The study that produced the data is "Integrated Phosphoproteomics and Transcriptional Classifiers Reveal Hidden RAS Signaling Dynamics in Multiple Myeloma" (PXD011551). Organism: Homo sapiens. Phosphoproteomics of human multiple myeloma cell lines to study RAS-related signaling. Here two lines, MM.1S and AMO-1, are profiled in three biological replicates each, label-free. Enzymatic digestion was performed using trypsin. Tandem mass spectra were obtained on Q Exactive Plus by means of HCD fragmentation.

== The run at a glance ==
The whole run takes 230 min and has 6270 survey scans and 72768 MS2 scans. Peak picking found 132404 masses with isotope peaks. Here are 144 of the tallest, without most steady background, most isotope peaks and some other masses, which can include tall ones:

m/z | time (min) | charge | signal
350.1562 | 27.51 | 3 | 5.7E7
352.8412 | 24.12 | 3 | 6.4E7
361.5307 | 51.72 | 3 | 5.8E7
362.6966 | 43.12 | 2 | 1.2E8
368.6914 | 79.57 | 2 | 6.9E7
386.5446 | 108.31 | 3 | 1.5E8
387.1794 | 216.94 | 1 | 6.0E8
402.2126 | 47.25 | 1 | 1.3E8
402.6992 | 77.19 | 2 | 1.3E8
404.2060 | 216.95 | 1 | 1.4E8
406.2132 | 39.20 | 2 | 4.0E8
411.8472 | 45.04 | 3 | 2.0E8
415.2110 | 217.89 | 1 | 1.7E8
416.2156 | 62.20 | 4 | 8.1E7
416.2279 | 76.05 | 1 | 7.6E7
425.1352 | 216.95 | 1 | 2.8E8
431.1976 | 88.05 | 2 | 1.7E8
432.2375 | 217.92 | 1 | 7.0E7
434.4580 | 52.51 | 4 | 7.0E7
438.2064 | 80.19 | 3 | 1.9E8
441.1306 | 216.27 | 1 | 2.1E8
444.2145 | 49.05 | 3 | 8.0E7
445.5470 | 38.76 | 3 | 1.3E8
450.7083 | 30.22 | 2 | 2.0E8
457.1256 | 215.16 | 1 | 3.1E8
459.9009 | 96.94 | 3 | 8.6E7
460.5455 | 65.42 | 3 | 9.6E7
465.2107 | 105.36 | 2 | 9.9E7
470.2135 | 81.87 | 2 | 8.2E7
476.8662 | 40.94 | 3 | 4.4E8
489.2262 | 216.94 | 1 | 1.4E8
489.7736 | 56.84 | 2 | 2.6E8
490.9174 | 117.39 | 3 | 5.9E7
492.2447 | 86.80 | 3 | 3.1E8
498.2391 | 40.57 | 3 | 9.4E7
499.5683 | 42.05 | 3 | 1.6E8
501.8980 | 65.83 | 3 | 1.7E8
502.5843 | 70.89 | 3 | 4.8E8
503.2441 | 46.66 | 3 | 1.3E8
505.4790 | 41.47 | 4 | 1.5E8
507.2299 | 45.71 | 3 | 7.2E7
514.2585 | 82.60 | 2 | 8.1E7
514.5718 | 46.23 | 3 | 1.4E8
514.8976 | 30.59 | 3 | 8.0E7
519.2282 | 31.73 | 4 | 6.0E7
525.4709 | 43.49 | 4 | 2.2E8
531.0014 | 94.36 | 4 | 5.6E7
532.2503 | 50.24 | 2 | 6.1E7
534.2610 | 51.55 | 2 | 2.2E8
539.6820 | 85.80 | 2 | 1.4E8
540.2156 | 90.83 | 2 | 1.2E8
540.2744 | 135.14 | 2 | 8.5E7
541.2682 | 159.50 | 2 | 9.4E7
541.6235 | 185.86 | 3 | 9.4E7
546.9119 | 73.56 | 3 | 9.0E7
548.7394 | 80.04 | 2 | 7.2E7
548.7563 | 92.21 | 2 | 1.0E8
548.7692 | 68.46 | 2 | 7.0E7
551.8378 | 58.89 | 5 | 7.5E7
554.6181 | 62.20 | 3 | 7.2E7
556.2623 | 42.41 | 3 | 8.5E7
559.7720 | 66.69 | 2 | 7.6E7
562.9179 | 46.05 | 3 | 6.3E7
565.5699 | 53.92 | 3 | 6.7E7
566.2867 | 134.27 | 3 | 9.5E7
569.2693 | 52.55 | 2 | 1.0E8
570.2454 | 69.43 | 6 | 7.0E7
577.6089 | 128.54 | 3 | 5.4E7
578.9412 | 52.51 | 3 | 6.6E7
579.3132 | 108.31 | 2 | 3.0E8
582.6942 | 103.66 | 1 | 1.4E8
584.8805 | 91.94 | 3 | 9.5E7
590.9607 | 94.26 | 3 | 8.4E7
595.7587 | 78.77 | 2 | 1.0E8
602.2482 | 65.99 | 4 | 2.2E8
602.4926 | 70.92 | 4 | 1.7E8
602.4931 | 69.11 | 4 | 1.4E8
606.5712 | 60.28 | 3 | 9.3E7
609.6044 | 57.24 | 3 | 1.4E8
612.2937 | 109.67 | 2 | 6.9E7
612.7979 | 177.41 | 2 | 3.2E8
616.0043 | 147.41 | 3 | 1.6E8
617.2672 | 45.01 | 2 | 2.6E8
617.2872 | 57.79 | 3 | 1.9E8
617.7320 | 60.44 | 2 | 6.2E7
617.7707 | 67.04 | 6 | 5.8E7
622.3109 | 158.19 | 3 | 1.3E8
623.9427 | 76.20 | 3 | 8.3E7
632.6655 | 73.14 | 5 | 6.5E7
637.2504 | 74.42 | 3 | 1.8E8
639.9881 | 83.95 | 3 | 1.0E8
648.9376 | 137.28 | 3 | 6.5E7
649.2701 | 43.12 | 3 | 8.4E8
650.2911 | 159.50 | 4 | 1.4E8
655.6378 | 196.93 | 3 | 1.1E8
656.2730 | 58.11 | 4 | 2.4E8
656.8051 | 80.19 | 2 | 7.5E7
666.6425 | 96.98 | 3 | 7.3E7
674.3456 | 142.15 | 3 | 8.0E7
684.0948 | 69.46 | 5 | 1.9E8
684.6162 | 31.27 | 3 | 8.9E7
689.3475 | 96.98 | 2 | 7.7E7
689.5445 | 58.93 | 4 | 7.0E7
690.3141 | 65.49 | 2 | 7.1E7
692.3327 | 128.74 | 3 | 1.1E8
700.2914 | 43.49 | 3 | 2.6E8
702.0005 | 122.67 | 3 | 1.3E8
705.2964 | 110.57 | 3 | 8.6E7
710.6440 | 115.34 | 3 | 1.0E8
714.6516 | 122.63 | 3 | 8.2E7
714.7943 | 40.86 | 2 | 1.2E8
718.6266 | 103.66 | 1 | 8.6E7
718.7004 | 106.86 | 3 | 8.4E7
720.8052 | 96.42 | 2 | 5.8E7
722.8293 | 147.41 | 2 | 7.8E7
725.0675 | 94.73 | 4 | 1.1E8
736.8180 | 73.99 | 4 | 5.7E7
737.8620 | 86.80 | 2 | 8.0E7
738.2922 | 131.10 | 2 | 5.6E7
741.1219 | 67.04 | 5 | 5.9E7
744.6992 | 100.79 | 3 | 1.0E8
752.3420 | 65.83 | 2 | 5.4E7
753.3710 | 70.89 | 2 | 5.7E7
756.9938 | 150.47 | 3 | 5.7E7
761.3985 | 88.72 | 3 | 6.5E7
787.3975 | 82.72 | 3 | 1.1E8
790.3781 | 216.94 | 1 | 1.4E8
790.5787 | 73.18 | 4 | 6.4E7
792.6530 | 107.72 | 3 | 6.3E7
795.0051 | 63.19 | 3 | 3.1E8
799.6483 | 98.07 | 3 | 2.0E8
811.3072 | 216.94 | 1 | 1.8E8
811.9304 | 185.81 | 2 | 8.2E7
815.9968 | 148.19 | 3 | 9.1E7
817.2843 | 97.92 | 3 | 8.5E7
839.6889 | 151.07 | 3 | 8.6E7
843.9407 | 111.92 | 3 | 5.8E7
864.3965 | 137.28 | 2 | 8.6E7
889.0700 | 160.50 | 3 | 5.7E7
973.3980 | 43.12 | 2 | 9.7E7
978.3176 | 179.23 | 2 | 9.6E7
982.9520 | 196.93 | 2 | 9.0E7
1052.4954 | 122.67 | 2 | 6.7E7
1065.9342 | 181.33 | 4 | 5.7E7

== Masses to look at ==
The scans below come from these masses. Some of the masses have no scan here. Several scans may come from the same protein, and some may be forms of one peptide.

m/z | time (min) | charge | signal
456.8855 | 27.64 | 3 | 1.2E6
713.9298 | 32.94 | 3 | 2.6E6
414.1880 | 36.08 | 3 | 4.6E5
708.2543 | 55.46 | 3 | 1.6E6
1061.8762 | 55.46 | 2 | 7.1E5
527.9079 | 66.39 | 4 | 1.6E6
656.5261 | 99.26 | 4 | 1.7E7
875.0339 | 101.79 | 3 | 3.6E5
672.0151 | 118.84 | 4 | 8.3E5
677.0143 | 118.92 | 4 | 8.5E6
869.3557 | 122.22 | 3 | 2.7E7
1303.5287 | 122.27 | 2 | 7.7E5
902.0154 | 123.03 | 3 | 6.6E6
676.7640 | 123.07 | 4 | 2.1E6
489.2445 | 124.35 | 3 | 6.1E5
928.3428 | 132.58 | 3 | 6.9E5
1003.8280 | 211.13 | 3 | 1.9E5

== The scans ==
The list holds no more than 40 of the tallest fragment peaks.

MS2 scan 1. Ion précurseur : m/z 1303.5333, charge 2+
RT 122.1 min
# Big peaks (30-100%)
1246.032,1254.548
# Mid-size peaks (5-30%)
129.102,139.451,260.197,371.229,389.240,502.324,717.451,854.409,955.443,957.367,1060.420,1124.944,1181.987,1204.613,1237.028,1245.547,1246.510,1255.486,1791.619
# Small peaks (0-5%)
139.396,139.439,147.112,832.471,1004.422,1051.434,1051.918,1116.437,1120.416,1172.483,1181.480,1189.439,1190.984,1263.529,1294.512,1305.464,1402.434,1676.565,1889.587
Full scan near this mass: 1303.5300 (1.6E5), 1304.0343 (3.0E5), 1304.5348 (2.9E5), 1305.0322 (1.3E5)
Interpreted peaks: {"147.112": "y1", "260.197": "y2", "389.240": "y3", "502.324": "y4", "717.451": "y6", "832.471": "y7", "1204.613": "y10", "1004.422": "y16++", "1190.984": "y20++", "957.367": "b9", "1120.416": "b10", "1402.434": "b12", "1889.587": "b16", "129.102": "y1-H2O", "371.229": "y3-H2O", "854.409": "y14-H3PO4++", "955.443": "y16-H3PO4++", "1181.987": "y20-H2O++", "1189.439": "b11-H3PO4", "1791.619": "b16-H3PO4", "1060.420": "b19-H3PO4++", "1124.944": "b20-H3PO4++", "1181.480": "b21-H3PO4++", "1254.548": "parent-H3PO4++", "1294.512": "parent-H2O++"}
Best candidate: [-17.0265]-QNGSNDSDRYS[+79.9663]DNEEDSKIELK
ID confidence: 98%
Not ruled out: none in contention
Protein: Lamina-associated polypeptide 2, isoforms beta/gamma (TMPO, P42167)

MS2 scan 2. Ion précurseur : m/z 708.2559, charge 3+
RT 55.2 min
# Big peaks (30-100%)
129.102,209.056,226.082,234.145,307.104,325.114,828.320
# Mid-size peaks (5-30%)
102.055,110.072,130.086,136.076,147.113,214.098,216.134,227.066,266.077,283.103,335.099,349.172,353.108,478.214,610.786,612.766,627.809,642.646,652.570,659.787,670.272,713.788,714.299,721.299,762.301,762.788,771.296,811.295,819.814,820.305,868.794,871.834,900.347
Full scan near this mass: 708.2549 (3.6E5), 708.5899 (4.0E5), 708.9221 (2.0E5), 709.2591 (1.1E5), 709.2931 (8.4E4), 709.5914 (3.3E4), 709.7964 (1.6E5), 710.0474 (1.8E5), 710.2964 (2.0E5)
Relative to scan 1, the neutral mass is about 483.31 Da lighter. Recurring here: that scan's y1. Moved by the same mass: scan 1's y6 to 234.145 (y2 here), y7 to 349.172 (y3 here), y10 to 721.299 (y6 here).
Interpreted peaks: {"147.113": "y1", "234.145": "y2", "349.172": "y3", "478.214": "y4", "721.299": "y6", "226.082": "b2", "283.103": "b3", "129.102": "y1-H2O", "130.086": "y1-NH3", "216.134": "y2-H2O", "670.272": "y11-H3PO4++", "713.788": "y12-H3PO4++", "771.296": "y13-H3PO4++", "828.320": "y14-H3PO4++", "868.794": "y14-NH3++", "871.834": "y15-H3PO4++", "900.347": "y16-H3PO4++", "209.056": "b2-NH3", "266.077": "b3-NH3", "353.108": "b4-NH3", "102.055": "immonium E", "136.076": "immonium Y"}
Best candidate: [-17.0265]-QNGSNDSDRYS[+79.9663]DNEEDSK
ID confidence: 90%
Not ruled out: [-17.0265]-QNGSNDS[+79.9663]DRYSDNEEDSK (confidence 10%)
These differ only in where the modification sits.
Protein: Lamina-associated polypeptide 2, isoforms beta/gamma (TMPO, P42167)

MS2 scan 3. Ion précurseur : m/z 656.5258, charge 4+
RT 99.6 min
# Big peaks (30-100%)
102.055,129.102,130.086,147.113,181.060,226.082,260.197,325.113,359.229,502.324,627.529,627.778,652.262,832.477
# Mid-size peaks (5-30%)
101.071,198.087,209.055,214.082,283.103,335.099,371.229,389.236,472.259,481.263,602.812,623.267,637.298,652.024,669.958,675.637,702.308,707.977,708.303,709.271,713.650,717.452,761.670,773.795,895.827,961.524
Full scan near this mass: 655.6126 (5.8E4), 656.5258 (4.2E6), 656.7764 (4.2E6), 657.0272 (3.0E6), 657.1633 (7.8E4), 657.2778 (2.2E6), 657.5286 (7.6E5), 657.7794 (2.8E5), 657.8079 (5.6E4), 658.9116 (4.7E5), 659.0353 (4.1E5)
Interpreted peaks: {"147.113": "y1", "260.197": "y2", "389.236": "y3", "502.324": "y4", "717.452": "y6", "359.229": "y6++", "832.477": "y7", "961.524": "y8", "481.263": "y8++", "602.812": "y10++", "129.102": "y1-H2O", "130.086": "y1-NH3", "371.229": "y3-H2O", "472.259": "y8-H2O++", "226.082": "b2-NH3", "283.103": "b3-NH3", "101.071": "a1", "652.024": "parent-H2O++++", "652.262": "parent-NH3++++", "102.055": "immonium E"}
Best candidate: QNGS[+79.9663]NDSDRYSDNEEDSKIELK
ID confidence: 35%
Not ruled out: QNGSNDS[+79.9663]DRYSDNEEDSKIELK (confidence 30%); QNGSNDSDRYS[+79.9663]DNEEDSKIELK (confidence 20%)
These differ only in where the modification sits.
Protein: Lamina-associated polypeptide 2, isoforms beta/gamma (TMPO, P42167)

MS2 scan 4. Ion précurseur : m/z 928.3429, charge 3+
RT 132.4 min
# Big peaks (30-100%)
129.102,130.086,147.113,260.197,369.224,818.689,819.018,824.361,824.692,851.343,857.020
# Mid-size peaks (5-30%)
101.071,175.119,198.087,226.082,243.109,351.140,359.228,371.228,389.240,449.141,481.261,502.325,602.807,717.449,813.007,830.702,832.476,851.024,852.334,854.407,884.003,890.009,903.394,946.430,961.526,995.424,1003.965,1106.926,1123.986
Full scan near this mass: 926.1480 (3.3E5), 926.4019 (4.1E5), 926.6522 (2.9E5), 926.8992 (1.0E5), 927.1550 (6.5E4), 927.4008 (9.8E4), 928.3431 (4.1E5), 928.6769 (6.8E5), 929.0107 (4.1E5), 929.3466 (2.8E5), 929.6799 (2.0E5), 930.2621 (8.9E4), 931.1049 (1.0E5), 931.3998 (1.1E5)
Relative to scan 1, the neutral mass is about 176.95 Da heavier. The peaks in common include that scan's y1, y2, y3, y4, y6 and y7.
Interpreted peaks: {"147.113": "y1", "260.197": "y2", "389.240": "y3", "502.325": "y4", "717.449": "y6", "359.228": "y6++", "832.476": "y7", "961.526": "y8", "481.261": "y8++", "602.807": "y10++", "903.394": "y14++", "243.109": "b2", "129.102": "y1-H2O", "130.086": "y1-NH3", "371.228": "y3-H2O", "854.407": "y14-H3PO4++", "995.424": "y16-H3PO4++", "226.082": "b2-NH3", "101.071": "a1"}
Best candidate: QNGS[+79.9663]NDS[+79.9663]DRYS[+79.9663]DNEEDSKIELK
ID confidence: 80%
Not ruled out: QNGS[+79.9663]NDS[+79.9663]DRY[+79.9663]SDNEEDSKIELK (confidence 15%)
These differ only in where the modification sits.
Protein: Lamina-associated polypeptide 2, isoforms beta/gamma (TMPO, P42167)

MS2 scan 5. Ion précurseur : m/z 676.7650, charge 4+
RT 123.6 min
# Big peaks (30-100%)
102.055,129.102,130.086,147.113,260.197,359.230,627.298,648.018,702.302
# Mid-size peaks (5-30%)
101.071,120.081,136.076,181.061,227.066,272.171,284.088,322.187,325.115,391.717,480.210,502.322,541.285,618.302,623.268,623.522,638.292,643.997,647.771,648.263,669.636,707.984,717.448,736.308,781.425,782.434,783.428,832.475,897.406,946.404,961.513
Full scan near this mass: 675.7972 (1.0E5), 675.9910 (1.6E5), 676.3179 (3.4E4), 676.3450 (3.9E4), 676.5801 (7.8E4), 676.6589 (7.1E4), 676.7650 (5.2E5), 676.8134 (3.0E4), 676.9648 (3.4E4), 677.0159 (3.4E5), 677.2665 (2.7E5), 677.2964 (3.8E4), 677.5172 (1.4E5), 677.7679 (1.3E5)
Relative to scan 1, this peptide measures about 97.98 Da heavier. Recurring here: scan 1's y1, y2, y4, y6 and y7.
Interpreted peaks: {"147.113": "y1", "260.197": "y2", "502.322": "y4", "717.448": "y6", "359.230": "y6++", "832.475": "y7", "961.513": "y8", "129.102": "y1-H2O", "130.086": "y1-NH3", "227.066": "b2-NH3", "284.088": "b3-NH3", "101.071": "a1", "102.055": "immonium E", "136.076": "immonium Y"}
Best candidate: QN[+0.9840]GSNDSDRY[+79.9663]S[+79.9663]DNEEDSKIELK
ID confidence: 85%
Not ruled out: none in contention
Protein: Lamina-associated polypeptide 2, isoforms beta/gamma (TMPO, P42167)

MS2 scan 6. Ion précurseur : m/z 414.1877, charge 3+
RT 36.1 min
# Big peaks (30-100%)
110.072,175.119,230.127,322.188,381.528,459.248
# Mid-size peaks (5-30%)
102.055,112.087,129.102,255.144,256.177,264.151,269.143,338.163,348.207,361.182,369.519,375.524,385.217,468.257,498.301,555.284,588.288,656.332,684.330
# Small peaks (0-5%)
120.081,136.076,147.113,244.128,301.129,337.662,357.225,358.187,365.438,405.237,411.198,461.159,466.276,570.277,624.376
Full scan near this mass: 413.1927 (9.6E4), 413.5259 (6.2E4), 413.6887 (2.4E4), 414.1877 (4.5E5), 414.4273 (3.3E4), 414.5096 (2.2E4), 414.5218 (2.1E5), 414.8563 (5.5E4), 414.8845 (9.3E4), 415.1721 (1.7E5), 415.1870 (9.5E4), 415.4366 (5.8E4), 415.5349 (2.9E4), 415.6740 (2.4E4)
Interpreted peaks: {"175.119": "y1", "322.188": "y2", "459.248": "y3", "230.127": "y3++", "588.288": "y4", "338.163": "y5++", "256.177": "b2", "385.217": "b3", "570.277": "y4-H2O", "468.257": "b4-H3PO4", "555.284": "b5-H3PO4", "684.330": "b6-H3PO4", "411.198": "b7-H3PO4++", "357.225": "a3", "381.528": "parent-H3PO4+++", "102.055": "immonium E", "110.072": "immonium H", "112.087": "immonium R-NH3", "120.081": "immonium F"}
Best candidate: RVET[+79.9663]SEHFR
ID confidence: 95%
Not ruled out: RVETS[+79.9663]EHFR (confidence 5%)
These differ only in where the modification sits.
Protein: Lamina-associated polypeptide 2, isoforms beta/gamma (TMPO, P42167)

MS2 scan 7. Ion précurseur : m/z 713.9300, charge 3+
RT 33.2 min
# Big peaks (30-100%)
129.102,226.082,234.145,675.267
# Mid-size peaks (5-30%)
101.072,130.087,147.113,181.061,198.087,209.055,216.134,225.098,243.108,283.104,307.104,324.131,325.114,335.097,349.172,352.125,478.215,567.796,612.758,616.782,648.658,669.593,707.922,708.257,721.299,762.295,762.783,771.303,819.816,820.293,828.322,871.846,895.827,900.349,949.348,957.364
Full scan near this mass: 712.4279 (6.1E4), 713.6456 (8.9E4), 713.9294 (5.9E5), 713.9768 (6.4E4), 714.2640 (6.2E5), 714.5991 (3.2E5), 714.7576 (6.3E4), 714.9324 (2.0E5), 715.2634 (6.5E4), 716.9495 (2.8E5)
Relative to scan 2, this peptide measures about 17.02 Da heavier. Recurring here: that scan's y1, y2, y3, y4 and y6. Shifted by that mass: that scan's b2 to 243.108.
Interpreted peaks: {"147.113": "y1", "234.145": "y2", "349.172": "y3", "478.215": "y4", "721.299": "y6", "762.783": "y12++", "820.293": "y13++", "949.348": "y16++", "243.108": "b2", "129.102": "y1-H2O", "130.087": "y1-NH3", "216.134": "y2-H2O", "612.758": "y10-H3PO4++", "771.303": "y13-H3PO4++", "828.322": "y14-H3PO4++", "871.846": "y15-H3PO4++", "900.349": "y16-H3PO4++", "225.098": "b2-H2O", "226.082": "b2-NH3", "283.104": "b3-NH3", "957.364": "b9-NH3", "101.072": "a1", "707.922": "parent-H2O+++", "708.257": "parent-NH3+++"}
Best candidate: QNGSNDSDRYS[+79.9663]DNEEDSK
ID confidence: 75%
Not ruled out: QNGSNDS[+79.9663]DRYSDNEEDSK (confidence 20%)
These differ only in where the modification sits.
Protein: Lamina-associated polypeptide 2, isoforms beta/gamma (TMPO, P42167)

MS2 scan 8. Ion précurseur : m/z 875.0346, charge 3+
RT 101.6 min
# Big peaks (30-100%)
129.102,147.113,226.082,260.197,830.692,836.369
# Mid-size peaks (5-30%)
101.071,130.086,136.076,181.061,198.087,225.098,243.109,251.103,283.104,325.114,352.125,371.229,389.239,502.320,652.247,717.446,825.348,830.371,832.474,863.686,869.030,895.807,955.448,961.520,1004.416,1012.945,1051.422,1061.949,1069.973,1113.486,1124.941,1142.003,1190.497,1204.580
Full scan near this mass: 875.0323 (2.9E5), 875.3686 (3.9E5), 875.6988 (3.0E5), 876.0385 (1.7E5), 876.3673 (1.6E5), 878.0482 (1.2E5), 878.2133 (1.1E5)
Relative to scan 1, the neutral mass is about 17.03 Da heavier. Shared peaks include scan 1's y1, y2, y3, y4, y6, y7 and y16++.
Interpreted peaks: {"147.113": "y1", "260.197": "y2", "389.239": "y3", "502.320": "y4", "717.446": "y6", "832.474": "y7", "961.520": "y8", "825.348": "y13++", "1004.416": "y16++", "1061.949": "y17++", "243.109": "b2", "129.102": "y1-H2O", "130.086": "y1-NH3", "371.229": "y3-H2O", "955.448": "y16-H3PO4++", "1012.945": "y17-H3PO4++", "1069.973": "y18-H3PO4++", "1113.486": "y19-H3PO4++", "1142.003": "y20-H3PO4++", "225.098": "b2-H2O", "226.082": "b2-NH3", "283.104": "b3-NH3", "101.071": "a1", "869.030": "parent-H2O+++", "136.076": "immonium Y"}
Best candidate: QNGSNDSDRYS[+79.9663]DNEEDSKIELK
ID confidence: 75%
Not ruled out: QNGSNDS[+79.9663]DRYSDNEEDSKIELK (confidence 25%)
These differ only in where the modification sits.
Protein: Lamina-associated polypeptide 2, isoforms beta/gamma (TMPO, P42167)

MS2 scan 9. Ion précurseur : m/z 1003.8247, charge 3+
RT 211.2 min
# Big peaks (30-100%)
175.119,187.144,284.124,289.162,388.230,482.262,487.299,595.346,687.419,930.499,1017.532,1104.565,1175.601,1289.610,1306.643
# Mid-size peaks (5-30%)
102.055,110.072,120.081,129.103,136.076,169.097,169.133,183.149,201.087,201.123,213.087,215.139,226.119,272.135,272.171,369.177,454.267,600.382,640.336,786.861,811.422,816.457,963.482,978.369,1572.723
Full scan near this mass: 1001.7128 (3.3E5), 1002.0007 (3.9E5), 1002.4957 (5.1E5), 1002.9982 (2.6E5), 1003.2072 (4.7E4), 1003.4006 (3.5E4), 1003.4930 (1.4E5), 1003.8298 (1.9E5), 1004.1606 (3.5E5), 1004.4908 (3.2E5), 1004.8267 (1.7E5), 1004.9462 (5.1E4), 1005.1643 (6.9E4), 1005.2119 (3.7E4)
Interpreted peaks: {"175.119": "y1", "289.162": "y2", "388.230": "y3", "487.299": "y4", "600.382": "y5", "687.419": "y6", "816.457": "y7", "930.499": "y8", "1017.532": "y9", "1104.565": "y10", "1175.601": "y11", "1306.643": "y12", "482.262": "b5", "595.346": "b6", "811.422": "b8", "1289.610": "b12", "272.135": "y2-NH3", "1572.723": "b15-H2O", "201.123": "a2", "454.267": "a5", "187.144": "TI-CO internal", "201.087": "AE internal", "215.139": "TI internal", "369.177": "DGPV internal", "102.055": "immonium E"}
Best candidate: IDGPVISEST[+79.9663]PIAETIMASSNESLVVNR
ID confidence: 60%
Not ruled out: IDGPVISES[+79.9663]TPIAETIMASSNESLVVNR (confidence 25%); IDGPVISESTPIAET[+79.9663]IMASSNESLVVNR (confidence 10%)
These differ only in where the modification sits.
Protein: Lamina-associated polypeptide 2, isoforms beta/gamma (TMPO, P42167)

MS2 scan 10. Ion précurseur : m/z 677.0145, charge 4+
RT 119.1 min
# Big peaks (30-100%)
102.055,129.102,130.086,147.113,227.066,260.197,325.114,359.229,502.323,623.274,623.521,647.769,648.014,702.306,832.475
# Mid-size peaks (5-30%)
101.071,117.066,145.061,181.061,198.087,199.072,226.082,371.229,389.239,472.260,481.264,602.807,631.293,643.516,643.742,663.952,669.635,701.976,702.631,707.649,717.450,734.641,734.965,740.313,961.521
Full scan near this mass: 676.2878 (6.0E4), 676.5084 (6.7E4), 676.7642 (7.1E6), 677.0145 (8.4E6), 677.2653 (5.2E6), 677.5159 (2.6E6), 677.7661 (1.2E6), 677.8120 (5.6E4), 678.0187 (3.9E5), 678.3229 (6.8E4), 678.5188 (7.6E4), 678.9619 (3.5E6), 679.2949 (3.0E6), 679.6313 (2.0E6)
Interpreted peaks: {"147.113": "y1", "260.197": "y2", "389.239": "y3", "502.323": "y4", "717.450": "y6", "359.229": "y6++", "832.475": "y7", "961.521": "y8", "481.264": "y8++", "602.807": "y10++", "129.102": "y1-H2O", "130.086": "y1-NH3", "371.229": "y3-H2O", "472.260": "y8-H2O++", "226.082": "b2-H2O", "227.066": "b2-NH3", "101.071": "a1", "102.055": "immonium E"}
Best candidate: QN[+0.9840]GS[+79.9663]NDSDRYS[+79.9663]DNEEDSKIELK as its M+1 isotope
ID confidence: 80%
Not ruled out: none in contention
Protein: Lamina-associated polypeptide 2, isoforms beta/gamma (TMPO, P42167), if the peptide is right

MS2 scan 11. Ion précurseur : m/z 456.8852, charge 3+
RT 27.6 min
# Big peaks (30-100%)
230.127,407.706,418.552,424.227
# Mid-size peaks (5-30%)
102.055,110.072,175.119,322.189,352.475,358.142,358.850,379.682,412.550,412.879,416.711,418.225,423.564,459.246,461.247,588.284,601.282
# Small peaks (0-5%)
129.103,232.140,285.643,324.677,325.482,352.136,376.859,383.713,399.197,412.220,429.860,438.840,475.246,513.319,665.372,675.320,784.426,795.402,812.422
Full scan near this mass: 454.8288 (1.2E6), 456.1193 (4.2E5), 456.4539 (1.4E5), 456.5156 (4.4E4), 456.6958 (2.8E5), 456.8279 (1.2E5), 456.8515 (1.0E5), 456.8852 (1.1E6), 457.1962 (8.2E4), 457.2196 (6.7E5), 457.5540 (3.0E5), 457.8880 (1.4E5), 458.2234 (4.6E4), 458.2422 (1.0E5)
Compared with scan 6, this peptide measures about 128.09 Da heavier. Recurring here: scan 6's y1, y2, y3, y3++ and y4. Moved by the same mass: that scan's b3 to 513.319 (b4 here).
Interpreted peaks: {"175.119": "y1", "322.189": "y2", "459.246": "y3", "230.127": "y3++", "588.284": "y4", "675.320": "y5", "513.319": "b4", "285.643": "y4-H2O++", "379.682": "y6-H3PO4++", "812.422": "b7-H3PO4", "475.246": "b8-H3PO4++", "424.227": "parent-H3PO4+++", "102.055": "immonium E", "110.072": "immonium H"}
Best candidate: KRVET[+79.9663]SEHFR
ID confidence: 95%
Not ruled out: none in contention
Protein: Lamina-associated polypeptide 2, isoforms beta/gamma (TMPO, P42167)

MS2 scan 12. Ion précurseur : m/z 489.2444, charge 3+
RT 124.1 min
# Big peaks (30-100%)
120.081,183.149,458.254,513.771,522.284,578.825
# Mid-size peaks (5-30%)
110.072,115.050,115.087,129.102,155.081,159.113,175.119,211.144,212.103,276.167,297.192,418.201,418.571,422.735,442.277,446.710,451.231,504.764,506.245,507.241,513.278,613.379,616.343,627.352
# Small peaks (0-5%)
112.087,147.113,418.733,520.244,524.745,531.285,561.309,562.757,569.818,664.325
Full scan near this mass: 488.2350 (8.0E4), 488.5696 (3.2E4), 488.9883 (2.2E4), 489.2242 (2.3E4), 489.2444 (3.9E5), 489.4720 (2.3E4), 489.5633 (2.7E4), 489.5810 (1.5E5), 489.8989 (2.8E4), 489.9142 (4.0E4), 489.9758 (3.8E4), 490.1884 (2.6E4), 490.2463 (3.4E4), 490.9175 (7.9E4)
Interpreted peaks: {"175.119": "y1", "276.167": "y2", "507.241": "y8++", "451.231": "y11+++", "115.050": "b2", "212.103": "b3", "422.735": "y7-H3PO4++", "458.254": "y8-H3PO4++", "522.284": "y9-H3PO4++", "562.757": "y9-NH3++", "578.825": "y10-H3PO4++", "627.352": "y11-H3PO4++", "155.081": "GP internal", "183.149": "PL-CO internal", "211.144": "PL internal", "442.277": "ALTR internal", "112.087": "immonium R-NH3"}
Best candidate: GGPLQALTRES[+79.9663]TR
ID confidence: 75%
Not ruled out: GGPLQALT[+79.9663]RESTR (confidence 20%)
These differ only in where the modification sits.
Protein: Lamina-associated polypeptide 2, isoforms beta/gamma (TMPO, P42167)

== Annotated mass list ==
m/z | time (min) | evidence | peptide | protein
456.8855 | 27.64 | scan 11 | KRVET[+79.9663]SEHFR | TMPO
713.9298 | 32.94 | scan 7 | QNGSNDSDRYS[+79.9663]DNEEDSK (site uncertain) | TMPO
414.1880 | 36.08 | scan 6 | RVET[+79.9663]SEHFR (site uncertain) | TMPO
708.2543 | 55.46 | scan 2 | [-17.0265]-QNGSNDSDRYS[+79.9663]DNEEDSK (site uncertain) | TMPO
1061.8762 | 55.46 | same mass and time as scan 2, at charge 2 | [-17.0265]-QNGSNDSDRYS[+79.9663]DNEEDSK (site uncertain) | TMPO
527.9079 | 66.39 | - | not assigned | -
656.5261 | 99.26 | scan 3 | QNGS[+79.9663]NDSDRYSDNEEDSKIELK (site uncertain) | TMPO
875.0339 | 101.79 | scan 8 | QNGSNDSDRYS[+79.9663]DNEEDSKIELK (site uncertain) | TMPO
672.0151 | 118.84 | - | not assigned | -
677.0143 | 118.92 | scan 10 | QN[+0.9840]GS[+79.9663]NDSDRYS[+79.9663]DNEEDSKIELK as its M+1 isotope (uncertain) | TMPO, if the peptide is right
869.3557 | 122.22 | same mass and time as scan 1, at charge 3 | [-17.0265]-QNGSNDSDRYS[+79.9663]DNEEDSKIELK | TMPO
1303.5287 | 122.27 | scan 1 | [-17.0265]-QNGSNDSDRYS[+79.9663]DNEEDSKIELK | TMPO
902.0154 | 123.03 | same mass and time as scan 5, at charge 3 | QN[+0.9840]GSNDSDRY[+79.9663]S[+79.9663]DNEEDSKIELK | TMPO
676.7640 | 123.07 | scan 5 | QN[+0.9840]GSNDSDRY[+79.9663]S[+79.9663]DNEEDSKIELK | TMPO
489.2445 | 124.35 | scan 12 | GGPLQALTRES[+79.9663]TR (site uncertain) | TMPO
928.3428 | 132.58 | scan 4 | QNGS[+79.9663]NDS[+79.9663]DRYS[+79.9663]DNEEDSKIELK (site uncertain) | TMPO
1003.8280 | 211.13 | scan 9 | IDGPVISEST[+79.9663]PIAETIMASSNESLVVNR (site uncertain) | TMPO

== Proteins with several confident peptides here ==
- Scans 1, 2, 3, 4, 5, 6, 7, 8, 9, 11 and 12: 6 peptides of Lamina-associated polypeptide 2, isoforms beta/gamma (TMPO, P42167). These scans cover residues 174-195, 240-252 and 260-297 of its 454 residues. Scan 10 may belong here too.